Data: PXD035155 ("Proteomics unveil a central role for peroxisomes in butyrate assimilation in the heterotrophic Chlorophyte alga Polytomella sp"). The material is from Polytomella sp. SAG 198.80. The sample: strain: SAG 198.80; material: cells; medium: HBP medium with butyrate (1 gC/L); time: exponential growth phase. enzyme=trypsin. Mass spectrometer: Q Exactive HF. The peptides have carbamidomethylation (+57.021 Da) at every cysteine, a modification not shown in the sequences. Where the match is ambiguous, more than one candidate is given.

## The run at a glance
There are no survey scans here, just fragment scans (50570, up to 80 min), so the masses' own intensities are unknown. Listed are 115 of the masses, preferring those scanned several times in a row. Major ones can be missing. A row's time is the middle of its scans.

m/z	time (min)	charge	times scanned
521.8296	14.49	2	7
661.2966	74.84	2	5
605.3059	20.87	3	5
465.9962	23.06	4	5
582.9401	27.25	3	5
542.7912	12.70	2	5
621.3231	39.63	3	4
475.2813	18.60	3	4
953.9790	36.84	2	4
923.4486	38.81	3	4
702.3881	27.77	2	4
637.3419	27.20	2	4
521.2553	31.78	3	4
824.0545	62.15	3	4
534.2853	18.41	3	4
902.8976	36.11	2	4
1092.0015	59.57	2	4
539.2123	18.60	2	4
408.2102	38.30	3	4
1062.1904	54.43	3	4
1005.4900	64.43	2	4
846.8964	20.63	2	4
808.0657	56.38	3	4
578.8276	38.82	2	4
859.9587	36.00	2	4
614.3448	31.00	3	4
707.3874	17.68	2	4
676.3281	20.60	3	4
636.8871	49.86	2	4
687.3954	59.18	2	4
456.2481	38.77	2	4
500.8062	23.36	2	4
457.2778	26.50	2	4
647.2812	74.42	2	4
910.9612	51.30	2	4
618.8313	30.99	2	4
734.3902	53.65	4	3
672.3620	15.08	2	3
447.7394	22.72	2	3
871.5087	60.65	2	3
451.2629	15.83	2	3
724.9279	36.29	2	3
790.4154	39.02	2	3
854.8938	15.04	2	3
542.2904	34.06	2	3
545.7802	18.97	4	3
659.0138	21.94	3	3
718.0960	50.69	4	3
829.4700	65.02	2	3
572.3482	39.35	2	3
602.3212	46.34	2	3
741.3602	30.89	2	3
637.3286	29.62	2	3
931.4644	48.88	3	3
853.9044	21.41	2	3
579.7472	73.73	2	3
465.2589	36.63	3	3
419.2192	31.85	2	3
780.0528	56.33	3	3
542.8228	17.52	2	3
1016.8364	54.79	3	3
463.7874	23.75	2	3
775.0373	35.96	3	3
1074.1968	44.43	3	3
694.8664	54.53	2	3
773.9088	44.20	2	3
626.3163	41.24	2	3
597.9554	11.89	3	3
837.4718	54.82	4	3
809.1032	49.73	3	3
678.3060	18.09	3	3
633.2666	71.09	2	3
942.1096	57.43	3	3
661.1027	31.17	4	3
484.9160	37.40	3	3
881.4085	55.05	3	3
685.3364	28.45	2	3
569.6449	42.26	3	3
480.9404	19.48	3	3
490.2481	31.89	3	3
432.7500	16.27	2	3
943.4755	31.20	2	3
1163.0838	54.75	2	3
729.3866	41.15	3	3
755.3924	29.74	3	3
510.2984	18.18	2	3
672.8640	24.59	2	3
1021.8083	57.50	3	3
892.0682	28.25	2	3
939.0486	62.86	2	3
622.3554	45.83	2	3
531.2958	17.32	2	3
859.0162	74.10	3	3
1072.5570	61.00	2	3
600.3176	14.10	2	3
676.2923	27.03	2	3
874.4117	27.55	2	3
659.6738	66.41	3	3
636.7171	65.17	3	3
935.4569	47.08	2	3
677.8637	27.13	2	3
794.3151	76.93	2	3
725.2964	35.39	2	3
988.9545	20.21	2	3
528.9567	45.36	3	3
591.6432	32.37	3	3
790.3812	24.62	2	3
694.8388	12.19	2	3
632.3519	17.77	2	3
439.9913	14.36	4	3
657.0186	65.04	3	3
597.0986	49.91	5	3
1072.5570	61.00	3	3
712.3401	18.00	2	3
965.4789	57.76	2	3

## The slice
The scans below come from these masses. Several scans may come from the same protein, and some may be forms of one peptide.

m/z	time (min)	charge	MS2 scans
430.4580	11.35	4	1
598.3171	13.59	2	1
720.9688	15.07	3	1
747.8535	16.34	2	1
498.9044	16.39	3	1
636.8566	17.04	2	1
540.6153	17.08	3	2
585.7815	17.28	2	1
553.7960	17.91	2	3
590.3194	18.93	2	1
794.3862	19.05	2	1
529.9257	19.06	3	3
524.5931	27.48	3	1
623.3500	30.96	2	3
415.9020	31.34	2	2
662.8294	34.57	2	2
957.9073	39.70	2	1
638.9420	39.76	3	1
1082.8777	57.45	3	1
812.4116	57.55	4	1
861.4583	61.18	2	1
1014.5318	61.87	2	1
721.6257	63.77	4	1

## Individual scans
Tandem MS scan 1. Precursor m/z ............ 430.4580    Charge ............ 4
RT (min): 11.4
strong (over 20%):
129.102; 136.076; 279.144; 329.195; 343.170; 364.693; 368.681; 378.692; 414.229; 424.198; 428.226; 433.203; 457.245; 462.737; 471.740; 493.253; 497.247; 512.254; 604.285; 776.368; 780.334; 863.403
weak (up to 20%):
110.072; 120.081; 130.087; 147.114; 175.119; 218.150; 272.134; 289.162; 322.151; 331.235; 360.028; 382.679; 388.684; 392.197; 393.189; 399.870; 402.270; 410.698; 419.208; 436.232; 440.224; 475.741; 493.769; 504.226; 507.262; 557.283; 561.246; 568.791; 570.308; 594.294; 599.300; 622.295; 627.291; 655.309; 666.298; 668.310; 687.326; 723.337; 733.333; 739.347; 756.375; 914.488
Top hit: TGHAM(ox)LHTLYGQAM(ox)R
Reliability: 90%
From: Succinate dehydrogenase [ubiquinone] flavoprotein subunit, mitochondrial (PPAR00522_LOCUS1263, A0A7S0UQ10, Polytomella parva)
Fragment ions:
110.072  Imm-H
136.076  Imm-Y
175.119  y1
322.151  y2
329.195  y3-CH4SO
382.679  b7++
393.189  y3
424.198  b8-H2O++
433.203  b8++
504.226  y4-NH3
561.246  y5-NH3
599.300  a6
627.291  b6
655.309  b12-NH3++
668.310  y11-NH3++
914.488  b9-CH4SO

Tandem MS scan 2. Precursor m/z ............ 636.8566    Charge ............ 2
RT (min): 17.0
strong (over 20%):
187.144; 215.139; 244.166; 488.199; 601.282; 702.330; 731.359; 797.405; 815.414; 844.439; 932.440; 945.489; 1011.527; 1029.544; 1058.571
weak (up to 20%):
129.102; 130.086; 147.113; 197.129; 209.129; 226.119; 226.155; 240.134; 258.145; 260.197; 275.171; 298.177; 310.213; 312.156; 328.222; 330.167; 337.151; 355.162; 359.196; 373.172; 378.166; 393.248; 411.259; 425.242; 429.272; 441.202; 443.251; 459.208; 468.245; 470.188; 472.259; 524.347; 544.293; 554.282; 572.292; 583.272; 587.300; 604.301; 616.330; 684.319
Top hit: TLLTLDEKDPK
Reliability: 99%
From: 40S ribosomal protein S9 (PPAR00522_LOCUS22272, A0A7S0YU52, Polytomella parva)
Fragment ions:
129.102  y1-H2O
130.086  y1-NH3
147.113  y1
187.144  a2
197.129  b2-H2O
215.139  b2
226.155  y2-H2O
240.134  internal EK-H2O
244.166  y2
258.145  internal EK
310.213  b3-H2O
312.156  internal TLD-H2O
328.222  b3
330.167  internal TLD
355.162  internal DEK-H2O
359.196  y3
373.172  internal DEK
411.259  b4-H2O
429.272  b4
443.251  internal LTLD
459.208  internal TLDE
488.199  internal DEKD
524.347  b5-H2O
616.330  y5
731.359  y6
844.439  y7
945.489  y8
1011.527  b9-H2O
1029.544  b9
1058.571  y9

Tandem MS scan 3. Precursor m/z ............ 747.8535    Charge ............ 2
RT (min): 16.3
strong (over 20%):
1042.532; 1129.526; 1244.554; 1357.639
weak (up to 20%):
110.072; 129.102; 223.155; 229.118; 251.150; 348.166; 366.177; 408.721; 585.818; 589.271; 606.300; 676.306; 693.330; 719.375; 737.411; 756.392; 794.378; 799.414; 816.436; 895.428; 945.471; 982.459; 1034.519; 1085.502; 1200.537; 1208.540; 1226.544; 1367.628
Top hit: HIDFSTTSPYGGGR
Reliability: 99%
From: 40S ribosomal protein S9 (PPAR00522_LOCUS22272, A0A7S0YU52, Polytomella parva)
Fragment ions:
110.072  Imm-H
223.155  a2
229.118  internal ID
251.150  b2
348.166  b3-H2O
366.177  b3
589.271  y6-NH3
606.300  y6
676.306  y7-NH3
693.330  y7
794.378  y8
895.428  y9
982.459  y10
1129.526  y11
1226.544  y12-H2O
1244.554  y12
1357.639  y13

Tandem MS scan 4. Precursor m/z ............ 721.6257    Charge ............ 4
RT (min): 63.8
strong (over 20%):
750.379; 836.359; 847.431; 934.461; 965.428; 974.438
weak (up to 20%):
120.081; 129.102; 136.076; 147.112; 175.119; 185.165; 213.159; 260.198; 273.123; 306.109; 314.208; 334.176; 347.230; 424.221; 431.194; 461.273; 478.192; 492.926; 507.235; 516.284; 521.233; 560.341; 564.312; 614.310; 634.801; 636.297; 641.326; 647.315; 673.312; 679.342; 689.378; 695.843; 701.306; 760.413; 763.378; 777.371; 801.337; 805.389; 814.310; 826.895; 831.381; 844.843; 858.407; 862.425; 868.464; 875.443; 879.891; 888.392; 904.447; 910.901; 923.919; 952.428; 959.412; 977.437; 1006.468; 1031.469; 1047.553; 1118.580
Top hit: YGLLNETQDKLDYVLALSPADFLER
Reliability: 90%
From: 40S ribosomal protein S9 (PPAR00522_LOCUS22272, A0A7S0YU52, Polytomella parva)
Fragment ions:
120.081  Imm-F
136.076  Imm-Y
175.119  y1
334.176  b3
424.221  y7++
431.194  internal PADF
564.312  y4
673.312  b6-NH3
679.342  y5
695.843  b12++
750.379  y6
777.371  b13++
847.431  y7
934.461  y8
1047.553  y9
1118.580  y10

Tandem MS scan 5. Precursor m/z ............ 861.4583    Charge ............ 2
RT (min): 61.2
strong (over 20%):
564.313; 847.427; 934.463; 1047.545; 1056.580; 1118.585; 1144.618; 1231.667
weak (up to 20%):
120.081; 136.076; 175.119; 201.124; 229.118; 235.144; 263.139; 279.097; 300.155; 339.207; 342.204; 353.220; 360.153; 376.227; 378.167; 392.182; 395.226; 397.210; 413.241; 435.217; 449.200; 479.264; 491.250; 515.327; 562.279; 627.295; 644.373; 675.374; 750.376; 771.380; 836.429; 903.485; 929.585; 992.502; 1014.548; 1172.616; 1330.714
Relative to scan 4, the neutral mass is about 1161.57 Da lighter. Recurring here: scan 4's y1, y4, y6, y7, y8, y9 and y10.
Top hit: LDYVLALSPADFLER
Reliability: 99%
From: 40S ribosomal protein S9 (PPAR00522_LOCUS22272, A0A7S0YU52, Polytomella parva)
Fragment ions:
120.081  Imm-F
136.076  Imm-Y
175.119  y1
201.124  a2
229.118  b2
235.144  internal YV-CO
263.139  internal YV
279.097  internal DY
378.167  internal DYV
392.182  b3
491.250  b4
564.313  y4
675.374  b6
750.376  y6
847.427  y7
934.463  y8
1047.545  y9
1118.585  y10
1231.667  y11

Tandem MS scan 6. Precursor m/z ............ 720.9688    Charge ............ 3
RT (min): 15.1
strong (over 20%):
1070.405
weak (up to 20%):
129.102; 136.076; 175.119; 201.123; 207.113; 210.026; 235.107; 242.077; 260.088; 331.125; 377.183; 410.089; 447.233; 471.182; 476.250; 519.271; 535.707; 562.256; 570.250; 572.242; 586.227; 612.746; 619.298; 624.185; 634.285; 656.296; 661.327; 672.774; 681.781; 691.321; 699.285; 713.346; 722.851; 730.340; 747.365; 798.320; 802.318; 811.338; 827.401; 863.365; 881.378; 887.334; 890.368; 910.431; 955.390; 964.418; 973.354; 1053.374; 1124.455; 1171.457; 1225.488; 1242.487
Top hit: AYFSATSAHTCTGDGN(deam)AMAAR
Reliability: 98%
From: Succinate dehydrogenase [ubiquinone] flavoprotein subunit, mitochondrial (PPAR00522_LOCUS1263, A0A7S0UQ10, Polytomella parva)
Fragment ions:
136.076  Imm-Y
175.119  y1
207.113  a2
235.107  b2
331.125  internal TGDG
519.271  y5
672.774  y13-H2O++
681.781  y13++
691.321  y7
811.338  y16++
863.365  y9
881.378  y18-H2O++
890.368  y18++
955.390  y19-NH3++
964.418  y10
1124.455  y11
1225.488  y12

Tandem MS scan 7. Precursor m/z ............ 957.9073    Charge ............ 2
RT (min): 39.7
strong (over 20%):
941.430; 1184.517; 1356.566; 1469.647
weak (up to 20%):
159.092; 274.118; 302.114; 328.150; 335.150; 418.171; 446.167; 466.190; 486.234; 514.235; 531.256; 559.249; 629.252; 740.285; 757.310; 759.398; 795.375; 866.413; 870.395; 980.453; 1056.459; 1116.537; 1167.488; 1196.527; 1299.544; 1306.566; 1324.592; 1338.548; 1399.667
Top hit: GSDWLGDQDAIQYMCR
Reliability: 99%
From: Succinate dehydrogenase [ubiquinone] flavoprotein subunit, mitochondrial (PPAR00522_LOCUS1263, A0A7S0UQ10, Polytomella parva)
Fragment ions:
159.092  Imm-W
274.118  internal DW-CO
302.114  internal DW
335.150  y2
418.171  a4
446.167  b4
466.190  y3
531.256  a5
559.249  b5
629.252  y4
740.285  y5-NH3
757.310  y5
870.395  y6
941.430  y7
1056.459  y8
1167.488  y9-NH3
1184.517  y9
1299.544  y10
1338.548  y11-H2O
1356.566  y11
1469.647  y12

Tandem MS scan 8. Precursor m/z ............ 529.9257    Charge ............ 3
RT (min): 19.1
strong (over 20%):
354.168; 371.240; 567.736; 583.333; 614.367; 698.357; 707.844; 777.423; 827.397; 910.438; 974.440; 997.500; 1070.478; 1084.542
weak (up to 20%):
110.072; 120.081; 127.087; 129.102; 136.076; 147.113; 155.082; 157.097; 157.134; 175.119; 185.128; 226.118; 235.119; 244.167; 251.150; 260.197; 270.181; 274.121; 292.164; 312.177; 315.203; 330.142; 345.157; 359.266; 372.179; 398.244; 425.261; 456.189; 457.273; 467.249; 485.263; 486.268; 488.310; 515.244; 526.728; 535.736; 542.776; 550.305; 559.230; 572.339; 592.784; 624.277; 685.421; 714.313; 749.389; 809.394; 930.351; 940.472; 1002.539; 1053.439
Top hit: GVIALCM(ox)EDGTLHR
Reliability: 99%
From: Succinate dehydrogenase [ubiquinone] flavoprotein subunit, mitochondrial (PPAR00522_LOCUS1263, A0A7S0UQ10, Polytomella parva)
Fragment ions:
110.072  Imm-H
129.102  a2
157.097  b2
175.119  y1
270.181  b3
292.164  y5++
312.177  y2
345.157  internal ALC
425.261  y3
535.736  y9-CH4SO++
559.230  y9-NH3++
567.736  y9++
583.333  y5
624.277  y10++
698.357  y6
809.394  y7-H2O
827.397  y7
910.438  y8-CH4SO
974.440  y8

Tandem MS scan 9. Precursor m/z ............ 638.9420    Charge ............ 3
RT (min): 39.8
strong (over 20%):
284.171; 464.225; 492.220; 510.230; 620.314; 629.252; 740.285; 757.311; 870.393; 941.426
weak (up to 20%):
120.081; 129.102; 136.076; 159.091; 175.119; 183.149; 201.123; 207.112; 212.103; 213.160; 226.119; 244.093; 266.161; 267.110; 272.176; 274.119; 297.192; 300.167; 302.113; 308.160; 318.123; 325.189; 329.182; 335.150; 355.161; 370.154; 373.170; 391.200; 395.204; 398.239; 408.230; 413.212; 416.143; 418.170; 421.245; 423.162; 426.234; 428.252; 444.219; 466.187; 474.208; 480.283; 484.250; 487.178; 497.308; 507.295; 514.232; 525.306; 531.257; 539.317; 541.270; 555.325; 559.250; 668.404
The same neutral mass as scan 7, at another charge and at about the same time. Shared peaks include scan 7's b5, y2, y3, y4, y5, y6 and y7.
Top hit: GSDWLGDQDAIQYMCR
Reliability: 98%
From: Succinate dehydrogenase [ubiquinone] flavoprotein subunit, mitochondrial (PPAR00522_LOCUS1263, A0A7S0UQ10, Polytomella parva)
Fragment ions:
136.076  Imm-Y
159.091  Imm-W
175.119  y1
318.123  y2-NH3
335.150  y2
416.143  internal GDQD
466.187  y3
531.257  a5
559.250  b5
629.252  y4
740.285  y5-NH3
757.311  y5
870.393  y6
941.426  y7

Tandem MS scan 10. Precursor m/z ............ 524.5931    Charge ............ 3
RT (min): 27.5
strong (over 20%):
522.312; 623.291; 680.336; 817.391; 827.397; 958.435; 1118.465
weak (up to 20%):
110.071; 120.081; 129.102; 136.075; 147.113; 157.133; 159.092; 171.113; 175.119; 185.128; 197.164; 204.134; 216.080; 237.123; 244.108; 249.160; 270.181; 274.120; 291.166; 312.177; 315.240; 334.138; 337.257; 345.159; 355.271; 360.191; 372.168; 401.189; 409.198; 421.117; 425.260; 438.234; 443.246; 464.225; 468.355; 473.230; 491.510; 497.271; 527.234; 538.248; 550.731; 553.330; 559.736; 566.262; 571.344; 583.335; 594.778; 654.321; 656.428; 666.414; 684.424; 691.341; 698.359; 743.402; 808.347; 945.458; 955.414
Relative to scan 8, this peptide measures about 16.00 Da lighter. Shared peaks include that scan's b3, y1, y2, y3, y5, y6 and y7. Moved by the same mass, divided by the ion's charge: that scan's y8 to 958.435, y9++ to 559.736.
Top hit: GVIALCMEDGTLHR
Reliability: 99%
From: Succinate dehydrogenase [ubiquinone] flavoprotein subunit, mitochondrial (PPAR00522_LOCUS1263, A0A7S0UQ10, Polytomella parva)
Fragment ions:
110.071  Imm-H
129.102  a2
175.119  y1
270.181  b3
312.177  y2
345.159  internal ALC
421.117  internal CME
425.260  y3
550.731  y9-H2O++
559.736  y9++
583.335  y5
680.336  y6-H2O
698.359  y6
827.397  y7
958.435  y8
1118.465  y9

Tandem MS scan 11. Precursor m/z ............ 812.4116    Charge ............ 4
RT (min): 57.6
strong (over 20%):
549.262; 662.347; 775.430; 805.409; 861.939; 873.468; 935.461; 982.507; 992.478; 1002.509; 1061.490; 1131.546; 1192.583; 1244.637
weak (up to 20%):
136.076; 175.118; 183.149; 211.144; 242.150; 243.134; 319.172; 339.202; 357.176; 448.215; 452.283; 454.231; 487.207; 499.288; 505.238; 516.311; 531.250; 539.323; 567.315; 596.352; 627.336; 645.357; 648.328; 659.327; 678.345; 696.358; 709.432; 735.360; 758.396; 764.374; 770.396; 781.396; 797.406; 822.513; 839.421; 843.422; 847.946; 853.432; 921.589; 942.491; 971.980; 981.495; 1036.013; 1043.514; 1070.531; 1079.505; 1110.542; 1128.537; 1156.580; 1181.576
Top hit: AGIPLQDLEFVQFHPTGIYGAGCLITEGSR
Reliability: 90%
From: Succinate dehydrogenase [ubiquinone] flavoprotein subunit, mitochondrial (PPAR00522_LOCUS1263, A0A7S0UQ10, Polytomella parva)
Fragment ions:
136.076  Imm-Y
175.118  y1
183.149  internal IP-CO
211.144  internal IP
242.150  b3
243.134  internal LE
319.172  y3
339.202  b4
357.176  internal LQD
448.215  y4
452.283  b5
454.231  internal PLQD
531.250  y5-H2O
549.262  y5
567.315  internal PLQDL
662.347  y6
678.345  b7-NH3
696.358  internal PLQDLE
758.396  y7-NH3
775.430  y7
935.461  y8
982.507  b18++
992.478  y9
1156.580  b22++

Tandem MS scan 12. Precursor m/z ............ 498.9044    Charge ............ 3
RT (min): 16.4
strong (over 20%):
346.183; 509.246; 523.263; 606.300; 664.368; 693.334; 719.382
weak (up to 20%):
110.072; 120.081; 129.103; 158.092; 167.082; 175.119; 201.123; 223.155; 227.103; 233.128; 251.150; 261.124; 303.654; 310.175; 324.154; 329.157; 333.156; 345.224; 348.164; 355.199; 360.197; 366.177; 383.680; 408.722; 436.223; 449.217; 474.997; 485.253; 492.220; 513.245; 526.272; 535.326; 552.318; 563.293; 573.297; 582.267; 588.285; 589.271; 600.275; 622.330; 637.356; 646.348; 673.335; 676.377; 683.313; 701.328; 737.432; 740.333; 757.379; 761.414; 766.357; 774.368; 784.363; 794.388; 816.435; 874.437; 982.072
Same neutral mass as scan 3, at another charge and at about the same time. Recurring here: scan 3's b2, b3, y6, y7 and y8.
Top hit: HIDFSTTSPYGGGR
Reliability: 99%
From: 40S ribosomal protein S9 (PPAR00522_LOCUS22272, A0A7S0YU52, Polytomella parva)
Fragment ions:
110.072  Imm-H
120.081  Imm-F
158.092  y1-NH3
175.119  y1
223.155  a2
233.128  internal PY-CO
251.150  b2
261.124  internal PY
303.654  y6++
329.157  y4-NH3
346.183  y4
348.164  b3-H2O
366.177  b3
485.253  a4
492.220  y5-NH3
509.246  y5
513.245  b4
582.267  b5-H2O
589.271  y6-NH3
600.275  b5
606.300  y6
673.335  a6
683.313  b6-H2O
693.334  y7
701.328  b6
784.363  b7-H2O
794.388  y8

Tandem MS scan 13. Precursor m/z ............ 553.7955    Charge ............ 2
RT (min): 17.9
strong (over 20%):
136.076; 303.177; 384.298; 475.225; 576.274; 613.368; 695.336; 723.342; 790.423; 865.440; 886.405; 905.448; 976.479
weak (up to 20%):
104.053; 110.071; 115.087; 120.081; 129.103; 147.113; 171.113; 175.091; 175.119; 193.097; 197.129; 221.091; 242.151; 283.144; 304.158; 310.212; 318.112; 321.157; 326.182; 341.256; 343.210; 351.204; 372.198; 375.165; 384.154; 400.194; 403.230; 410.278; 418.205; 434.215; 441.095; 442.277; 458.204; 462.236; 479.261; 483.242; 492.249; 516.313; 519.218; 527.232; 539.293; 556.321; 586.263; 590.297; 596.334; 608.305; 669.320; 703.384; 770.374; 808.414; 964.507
Top hit: AAVGLSEQGFK
Reliability: 99%
From: Succinate dehydrogenase [ubiquinone] flavoprotein subunit, mitochondrial (PPAR00522_LOCUS1263, A0A7S0UQ10, Polytomella parva)
Fragment ions:
115.087  a2
120.081  Imm-F
129.103  y1-H2O
147.113  y1
242.151  b3
351.204  y3
462.236  y4-NH3
479.261  y4
590.297  y5-H2O
608.305  y5
695.336  y6
808.414  y7
865.440  y8
964.507  y9
Probable co-eluting peptide: GYYFTGDGAR [z=2] - y1 175.119, b2 221.091, y3 303.177, b3 384.154, y4 418.205, y5 475.225, y6 576.274, y7 723.342, y8 886.405

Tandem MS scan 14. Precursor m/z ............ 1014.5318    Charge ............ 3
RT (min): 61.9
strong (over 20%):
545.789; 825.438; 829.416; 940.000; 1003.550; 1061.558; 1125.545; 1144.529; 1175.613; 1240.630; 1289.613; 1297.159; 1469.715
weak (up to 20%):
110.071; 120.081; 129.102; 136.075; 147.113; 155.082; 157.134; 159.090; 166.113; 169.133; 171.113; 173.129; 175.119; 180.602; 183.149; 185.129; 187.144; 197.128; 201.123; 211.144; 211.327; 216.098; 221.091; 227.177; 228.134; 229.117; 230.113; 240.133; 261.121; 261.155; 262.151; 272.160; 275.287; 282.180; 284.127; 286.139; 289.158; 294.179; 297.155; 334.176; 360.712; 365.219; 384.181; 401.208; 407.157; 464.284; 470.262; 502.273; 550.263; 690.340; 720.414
Top hit: YGLLNETQDKLDYVLALSPADFLERR as its M+2 isotope
Reliability: 90%
From: 40S ribosomal protein S9 (PPAR00522_LOCUS22272, A0A7S0YU52, Polytomella parva)
Fragment ions:
120.081  Imm-F
136.075  Imm-Y
157.134  internal LA-CO
166.113  y2++
171.113  internal GL
173.129  internal LS-CO
175.119  y1
185.129  internal LA
201.123  internal LS
221.091  b2
227.177  internal LL
228.134  internal LN
229.117  internal LD
230.113  internal TQ
272.160  internal ALS
334.176  b3
360.712  y5++
470.262  internal LLNE
502.273  y8++
545.789  y9++
690.340  b6
720.414  y5
825.438  y14++
1003.550  y8
1175.613  y20++
1297.159  y22++

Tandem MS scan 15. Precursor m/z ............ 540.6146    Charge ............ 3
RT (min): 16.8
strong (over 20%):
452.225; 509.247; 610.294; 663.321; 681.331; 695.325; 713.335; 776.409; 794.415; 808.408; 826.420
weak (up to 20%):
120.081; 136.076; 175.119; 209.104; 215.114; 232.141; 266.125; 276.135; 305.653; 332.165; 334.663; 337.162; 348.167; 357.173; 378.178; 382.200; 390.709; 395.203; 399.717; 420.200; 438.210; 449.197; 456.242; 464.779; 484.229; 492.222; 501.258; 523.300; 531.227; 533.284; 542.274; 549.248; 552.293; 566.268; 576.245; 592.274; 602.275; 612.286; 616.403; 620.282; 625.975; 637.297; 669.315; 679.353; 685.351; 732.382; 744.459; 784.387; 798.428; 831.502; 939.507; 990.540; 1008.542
Top hit: FQAHQTILATGGYGR
Reliability: 99%
From: Succinate dehydrogenase [ubiquinone] flavoprotein subunit, mitochondrial (PPAR00522_LOCUS1263, A0A7S0UQ10, Polytomella parva)
Fragment ions:
120.081  Imm-F
136.076  Imm-Y
175.119  y1
209.104  internal AH
215.114  y2-NH3
232.141  y2
266.125  internal HQ
276.135  b2
305.653  y6++
332.165  y7-H2O++
337.162  internal QAH
348.167  b6-H2O++
357.173  b6++
378.178  y3-NH3
395.203  y3
438.210  internal AHQT
452.225  y4
484.229  b4
492.222  y5-NH3
509.247  y5
610.294  y6
612.286  b5
663.321  y7-H2O
681.331  y7
695.325  b6-H2O
713.335  b6
776.409  y8-H2O
794.415  y8
798.428  a7
808.408  b7-H2O
826.420  b7
939.507  b8
990.540  y10-H2O
1008.542  y10

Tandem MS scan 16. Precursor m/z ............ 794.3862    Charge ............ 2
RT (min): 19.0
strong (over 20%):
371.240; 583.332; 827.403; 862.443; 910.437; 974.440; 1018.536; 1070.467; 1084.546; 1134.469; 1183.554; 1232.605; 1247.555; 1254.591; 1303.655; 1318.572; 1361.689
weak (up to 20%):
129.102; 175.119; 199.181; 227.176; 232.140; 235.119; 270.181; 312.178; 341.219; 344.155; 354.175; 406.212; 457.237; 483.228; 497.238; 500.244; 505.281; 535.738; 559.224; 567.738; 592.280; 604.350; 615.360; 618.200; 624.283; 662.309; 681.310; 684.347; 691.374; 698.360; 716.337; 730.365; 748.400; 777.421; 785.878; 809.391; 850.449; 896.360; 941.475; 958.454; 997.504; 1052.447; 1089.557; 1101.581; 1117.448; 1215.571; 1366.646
The same neutral mass as scan 8, in a different charge state and at about the same time. Shared peaks include scan 8's y1, y2, y5, y6, y7, y8, y9++ and y10++.
Top hit: GVIALCM(ox)EDGTLHR
Reliability: 99%
From: Succinate dehydrogenase [ubiquinone] flavoprotein subunit, mitochondrial (PPAR00522_LOCUS1263, A0A7S0UQ10, Polytomella parva)
Fragment ions:
129.102  a2
175.119  y1
270.181  b3
312.178  y2
341.219  b4
535.738  y9-CH4SO++
559.224  y9-NH3++
567.738  y9++
583.332  y5
592.280  y10-CH4SO++
624.283  y10++
684.347  y12-CH4SO++
698.360  y6
716.337  y12++
785.878  precursor-NH3++
809.391  y7-H2O
827.403  y7
910.437  y8-CH4SO
974.440  y8
1070.467  y9-CH4SO
1117.448  y9-NH3
1134.469  y9
1183.554  y10-CH4SO
1247.555  y10
1254.591  y11-CH4SO

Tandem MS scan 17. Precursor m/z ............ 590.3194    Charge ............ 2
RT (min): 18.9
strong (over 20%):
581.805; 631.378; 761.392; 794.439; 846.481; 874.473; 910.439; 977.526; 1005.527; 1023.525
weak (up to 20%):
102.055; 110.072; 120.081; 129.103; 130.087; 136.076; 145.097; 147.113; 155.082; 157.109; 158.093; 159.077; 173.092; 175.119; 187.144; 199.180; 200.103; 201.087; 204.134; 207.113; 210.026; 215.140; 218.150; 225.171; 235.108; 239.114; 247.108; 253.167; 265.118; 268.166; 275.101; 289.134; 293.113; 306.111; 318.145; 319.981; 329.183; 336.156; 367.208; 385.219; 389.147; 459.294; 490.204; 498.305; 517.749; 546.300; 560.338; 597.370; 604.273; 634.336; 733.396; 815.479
Top hit: RIFEGSALMR
Reliability: 99%
From: 40S ribosomal protein S9 (PPAR00522_LOCUS22272, A0A7S0YU52, Polytomella parva)
Fragment ions:
102.055  Imm-E
120.081  Imm-F
157.109  y1-H2O
158.093  y1-NH3
159.077  internal SA
175.119  y1
253.167  b2-NH3
289.134  y2-NH3
329.183  internal GSAL
546.300  b4
581.805  precursor-NH3++
634.336  y6
733.396  a7
761.392  b7
846.481  a8
874.473  b8
910.439  y8
977.526  a9
1005.527  b9
1023.525  y9

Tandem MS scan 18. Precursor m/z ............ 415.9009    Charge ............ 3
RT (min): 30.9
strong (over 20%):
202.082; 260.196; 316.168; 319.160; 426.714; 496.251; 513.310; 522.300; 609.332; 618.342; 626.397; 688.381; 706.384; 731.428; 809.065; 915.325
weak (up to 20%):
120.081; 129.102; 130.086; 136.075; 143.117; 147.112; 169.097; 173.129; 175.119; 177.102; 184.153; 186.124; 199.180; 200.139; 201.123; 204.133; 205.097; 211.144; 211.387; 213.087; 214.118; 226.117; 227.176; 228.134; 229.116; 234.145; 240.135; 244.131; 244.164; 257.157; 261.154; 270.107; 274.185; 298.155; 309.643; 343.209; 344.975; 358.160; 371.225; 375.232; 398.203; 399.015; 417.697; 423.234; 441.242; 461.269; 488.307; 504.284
Top hit: QVVNVPSFTVR
Reliability: 99%
From: 40S ribosomal protein S9 (PPAR00522_LOCUS22272, A0A7S0YU52, Polytomella parva)
Fragment ions:
120.081  Imm-F
175.119  y1
200.139  a2
228.134  b2
257.157  y2-NH3
274.185  y2
375.232  y3
398.203  internal NVPS
423.234  b4-H2O
441.242  b4
504.284  y4-H2O
522.300  y4
609.332  y5
706.384  y6

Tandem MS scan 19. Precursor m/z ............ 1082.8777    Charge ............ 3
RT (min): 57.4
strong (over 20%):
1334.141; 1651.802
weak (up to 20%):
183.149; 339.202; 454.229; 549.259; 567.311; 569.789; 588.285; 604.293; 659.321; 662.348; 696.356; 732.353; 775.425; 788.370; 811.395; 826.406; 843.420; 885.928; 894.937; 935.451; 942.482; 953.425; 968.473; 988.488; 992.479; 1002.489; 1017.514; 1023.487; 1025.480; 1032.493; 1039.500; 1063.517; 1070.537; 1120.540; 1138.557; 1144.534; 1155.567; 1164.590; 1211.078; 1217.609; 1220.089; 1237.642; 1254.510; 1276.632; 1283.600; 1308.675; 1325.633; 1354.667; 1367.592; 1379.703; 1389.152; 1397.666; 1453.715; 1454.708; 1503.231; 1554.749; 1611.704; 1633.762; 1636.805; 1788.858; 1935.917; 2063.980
Same neutral mass as scan 11, in a different charge state and at about the same time. Shared peaks include that scan's b4, y5, y6, y7, y8 and y9.
Top hit: AGIPLQDLEFVQFHPTGIYGAGCLITEGSR
Reliability: 99%
From: Succinate dehydrogenase [ubiquinone] flavoprotein subunit, mitochondrial (PPAR00522_LOCUS1263, A0A7S0UQ10, Polytomella parva)
Fragment ions:
339.202  b4
454.229  internal PLQD
549.259  y5
567.311  internal PLQDL
662.348  y6
696.356  internal PLQDLE
775.425  y7
826.406  y16++
885.928  y17-H2O++
894.937  y17++
935.451  y8
968.473  y18++
992.479  y9
1002.489  y27+++
1023.487  y19-H2O++
1032.493  y19++
1063.517  y10
1120.540  y11
1155.567  y21++
1211.078  y22-H2O++
1220.089  y22++
1276.632  y23++
1283.600  y12
1325.633  y24-NH3++
1334.141  y24++
1389.152  y25-H2O++
1453.715  y14
1454.708  y26++
1503.231  y27++
1554.749  y15
1651.802  y16
1788.858  y17
1935.917  y18
2063.980  y19

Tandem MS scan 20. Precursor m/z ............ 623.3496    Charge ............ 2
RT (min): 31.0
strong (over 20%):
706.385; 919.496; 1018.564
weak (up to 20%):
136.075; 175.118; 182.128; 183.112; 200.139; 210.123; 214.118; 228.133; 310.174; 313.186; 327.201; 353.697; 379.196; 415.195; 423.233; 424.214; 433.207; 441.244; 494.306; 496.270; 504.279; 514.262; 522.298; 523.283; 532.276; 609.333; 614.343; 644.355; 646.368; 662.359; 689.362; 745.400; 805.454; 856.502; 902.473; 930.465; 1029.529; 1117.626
Same neutral mass as scan 18, in a different charge state and at about the same time. Shared peaks include scan 18's b2, b4, y1, y4, y5 and y6.
Top hit: QVVNVPSFTVR
Reliability: 99%
From: 40S ribosomal protein S9 (PPAR00522_LOCUS22272, A0A7S0YU52, Polytomella parva)
Fragment ions:
175.118  y1
200.139  a2
210.123  b2-H2O
214.118  internal VN
228.133  b2
310.174  b3-NH3
313.186  internal VVN
327.201  b3
353.697  y6++
423.233  b4-H2O
424.214  b4-NH3
433.207  internal PSFT
441.244  b4
522.298  y4
523.283  b5-NH3
532.276  internal PSFTV
609.333  y5
614.343  precursor-H2O++
689.362  y6-NH3
706.385  y6
805.454  y7
902.473  y8-NH3
919.496  y8
1018.564  y9
1117.626  y10

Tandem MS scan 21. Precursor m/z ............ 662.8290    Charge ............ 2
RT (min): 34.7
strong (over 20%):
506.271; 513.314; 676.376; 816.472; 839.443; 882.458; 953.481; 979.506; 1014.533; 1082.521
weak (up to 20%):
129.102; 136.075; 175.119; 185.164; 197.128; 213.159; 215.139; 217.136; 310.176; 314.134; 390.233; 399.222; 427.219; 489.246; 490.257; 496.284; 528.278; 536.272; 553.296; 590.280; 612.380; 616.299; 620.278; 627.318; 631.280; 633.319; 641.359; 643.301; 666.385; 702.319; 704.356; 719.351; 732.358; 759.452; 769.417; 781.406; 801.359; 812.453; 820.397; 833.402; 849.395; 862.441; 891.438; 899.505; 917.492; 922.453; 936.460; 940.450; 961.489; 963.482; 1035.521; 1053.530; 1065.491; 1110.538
Top hit: ELENYGLPFSR
Reliability: 99%
From: Succinate dehydrogenase [ubiquinone] flavoprotein subunit, mitochondrial (PPAR00522_LOCUS1263, A0A7S0UQ10, Polytomella parva)
Fragment ions:
136.075  Imm-Y
175.119  y1
215.139  a2
489.246  y4-NH3
506.271  y4
676.376  y6
839.443  y7
936.460  y8-NH3
953.481  y8
1065.491  y9-NH3
1082.521  y9

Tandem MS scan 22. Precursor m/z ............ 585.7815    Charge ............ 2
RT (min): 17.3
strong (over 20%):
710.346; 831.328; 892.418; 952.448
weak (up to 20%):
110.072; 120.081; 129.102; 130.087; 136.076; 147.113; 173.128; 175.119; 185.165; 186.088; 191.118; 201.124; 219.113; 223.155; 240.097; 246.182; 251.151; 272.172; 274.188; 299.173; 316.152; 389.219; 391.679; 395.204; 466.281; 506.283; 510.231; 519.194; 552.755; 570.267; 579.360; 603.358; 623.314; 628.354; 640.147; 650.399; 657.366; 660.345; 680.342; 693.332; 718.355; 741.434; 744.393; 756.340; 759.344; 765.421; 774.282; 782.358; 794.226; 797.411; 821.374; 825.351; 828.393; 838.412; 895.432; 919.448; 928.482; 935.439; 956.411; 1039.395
Top hit: AFGGQSLDYGR
Reliability: 99%
From: Succinate dehydrogenase [ubiquinone] flavoprotein subunit, mitochondrial (PPAR00522_LOCUS1263, A0A7S0UQ10, Polytomella parva)
Fragment ions:
120.081  Imm-F
136.076  Imm-Y
173.128  internal SL-CO
175.119  y1
186.088  internal GQ
191.118  a2
201.124  internal SL
219.113  b2
316.152  internal SLD
395.204  y3
510.231  y4
623.314  y5
710.346  y6
821.374  y7-NH3
838.412  y7
895.432  y8
952.448  y9

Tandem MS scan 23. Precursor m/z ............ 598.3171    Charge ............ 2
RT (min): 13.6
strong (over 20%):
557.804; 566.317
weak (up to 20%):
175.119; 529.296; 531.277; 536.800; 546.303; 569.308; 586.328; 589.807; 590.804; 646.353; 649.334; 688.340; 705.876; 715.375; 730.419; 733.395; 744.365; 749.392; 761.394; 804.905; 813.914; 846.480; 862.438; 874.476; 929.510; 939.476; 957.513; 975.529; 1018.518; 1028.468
Against scan 17, the neutral mass is about 16.00 Da heavier. Shared peaks include that scan's b4, b7, b8 and y1.
Top hit: RIFEGSALM(ox)R
Reliability: 90%
From: 40S ribosomal protein S9 (PPAR00522_LOCUS22272, A0A7S0YU52, Polytomella parva)
Fragment ions:
175.119  y1
546.303  b4
566.317  precursor-CH4SO++
586.328  y6-CH4SO
589.807  precursor-NH3++
715.375  y7-CH4SO
733.395  a7
744.365  b7-NH3
761.394  b7
846.480  a8
862.438  y8-CH4SO
874.476  b8
957.513  b9-CH4SO
975.529  y9-CH4SO

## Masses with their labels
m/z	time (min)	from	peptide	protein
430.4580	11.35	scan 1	TGHAM(ox)LHTLYGQAM(ox)R	Succinate dehydrogenase [ubiquinone] flavoprotein subunit, mitochondrial (A0A7S0UQ10)
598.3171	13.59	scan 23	RIFEGSALM(ox)R	40S ribosomal protein S9 (A0A7S0YU52)
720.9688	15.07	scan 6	AYFSATSAHTCTGDGN(deam)AMAAR	Succinate dehydrogenase [ubiquinone] flavoprotein subunit, mitochondrial (A0A7S0UQ10)
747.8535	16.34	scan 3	HIDFSTTSPYGGGR	40S ribosomal protein S9 (A0A7S0YU52)
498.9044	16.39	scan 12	HIDFSTTSPYGGGR	40S ribosomal protein S9 (A0A7S0YU52)
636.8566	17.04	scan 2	TLLTLDEKDPK	40S ribosomal protein S9 (A0A7S0YU52)
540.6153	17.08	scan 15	FQAHQTILATGGYGR	Succinate dehydrogenase [ubiquinone] flavoprotein subunit, mitochondrial (A0A7S0UQ10)
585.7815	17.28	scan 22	AFGGQSLDYGR	Succinate dehydrogenase [ubiquinone] flavoprotein subunit, mitochondrial (A0A7S0UQ10)
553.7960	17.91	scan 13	AAVGLSEQGFK	Succinate dehydrogenase [ubiquinone] flavoprotein subunit, mitochondrial (A0A7S0UQ10)
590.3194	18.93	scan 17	RIFEGSALMR	40S ribosomal protein S9 (A0A7S0YU52)
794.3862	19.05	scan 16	GVIALCM(ox)EDGTLHR	Succinate dehydrogenase [ubiquinone] flavoprotein subunit, mitochondrial (A0A7S0UQ10)
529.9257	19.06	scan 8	GVIALCM(ox)EDGTLHR	Succinate dehydrogenase [ubiquinone] flavoprotein subunit, mitochondrial (A0A7S0UQ10)
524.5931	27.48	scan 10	GVIALCMEDGTLHR	Succinate dehydrogenase [ubiquinone] flavoprotein subunit, mitochondrial (A0A7S0UQ10)
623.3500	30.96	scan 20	QVVNVPSFTVR	40S ribosomal protein S9 (A0A7S0YU52)
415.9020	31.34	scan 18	QVVNVPSFTVR	40S ribosomal protein S9 (A0A7S0YU52)
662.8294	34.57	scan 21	ELENYGLPFSR	Succinate dehydrogenase [ubiquinone] flavoprotein subunit, mitochondrial (A0A7S0UQ10)
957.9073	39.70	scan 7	GSDWLGDQDAIQYMCR	Succinate dehydrogenase [ubiquinone] flavoprotein subunit, mitochondrial (A0A7S0UQ10)
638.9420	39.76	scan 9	GSDWLGDQDAIQYMCR	Succinate dehydrogenase [ubiquinone] flavoprotein subunit, mitochondrial (A0A7S0UQ10)
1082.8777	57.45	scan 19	AGIPLQDLEFVQFHPTGIYGAGCLITEGSR	Succinate dehydrogenase [ubiquinone] flavoprotein subunit, mitochondrial (A0A7S0UQ10)
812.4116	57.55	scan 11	AGIPLQDLEFVQFHPTGIYGAGCLITEGSR	Succinate dehydrogenase [ubiquinone] flavoprotein subunit, mitochondrial (A0A7S0UQ10)
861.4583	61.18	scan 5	LDYVLALSPADFLER	40S ribosomal protein S9 (A0A7S0YU52)
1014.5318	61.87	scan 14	YGLLNETQDKLDYVLALSPADFLERR as its M+2 isotope	40S ribosomal protein S9 (A0A7S0YU52)
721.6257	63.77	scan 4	YGLLNETQDKLDYVLALSPADFLER	40S ribosomal protein S9 (A0A7S0YU52)

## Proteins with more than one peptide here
- Scans 1, 6, 7, 8, 9, 10, 11, 13, 15, 16, 19, 21 and 22: 9 peptides of Succinate dehydrogenase [ubiquinone] flavoprotein subunit, mitochondrial (PPAR00522_LOCUS1263, A0A7S0UQ10, Polytomella parva). These scans cover residues 50-60, 103-118, 126-136, 146-156, 170-184 and 208-287 of its 623 residues.
- Scans 2, 3, 4, 5, 12, 14, 17, 18, 20 and 23: 7 peptides of 40S ribosomal protein S9 (PPAR00522_LOCUS22272, A0A7S0YU52, Polytomella parva). These scans cover residues 60-80, 85-110, 141-151 and 157-170 of its 189 residues.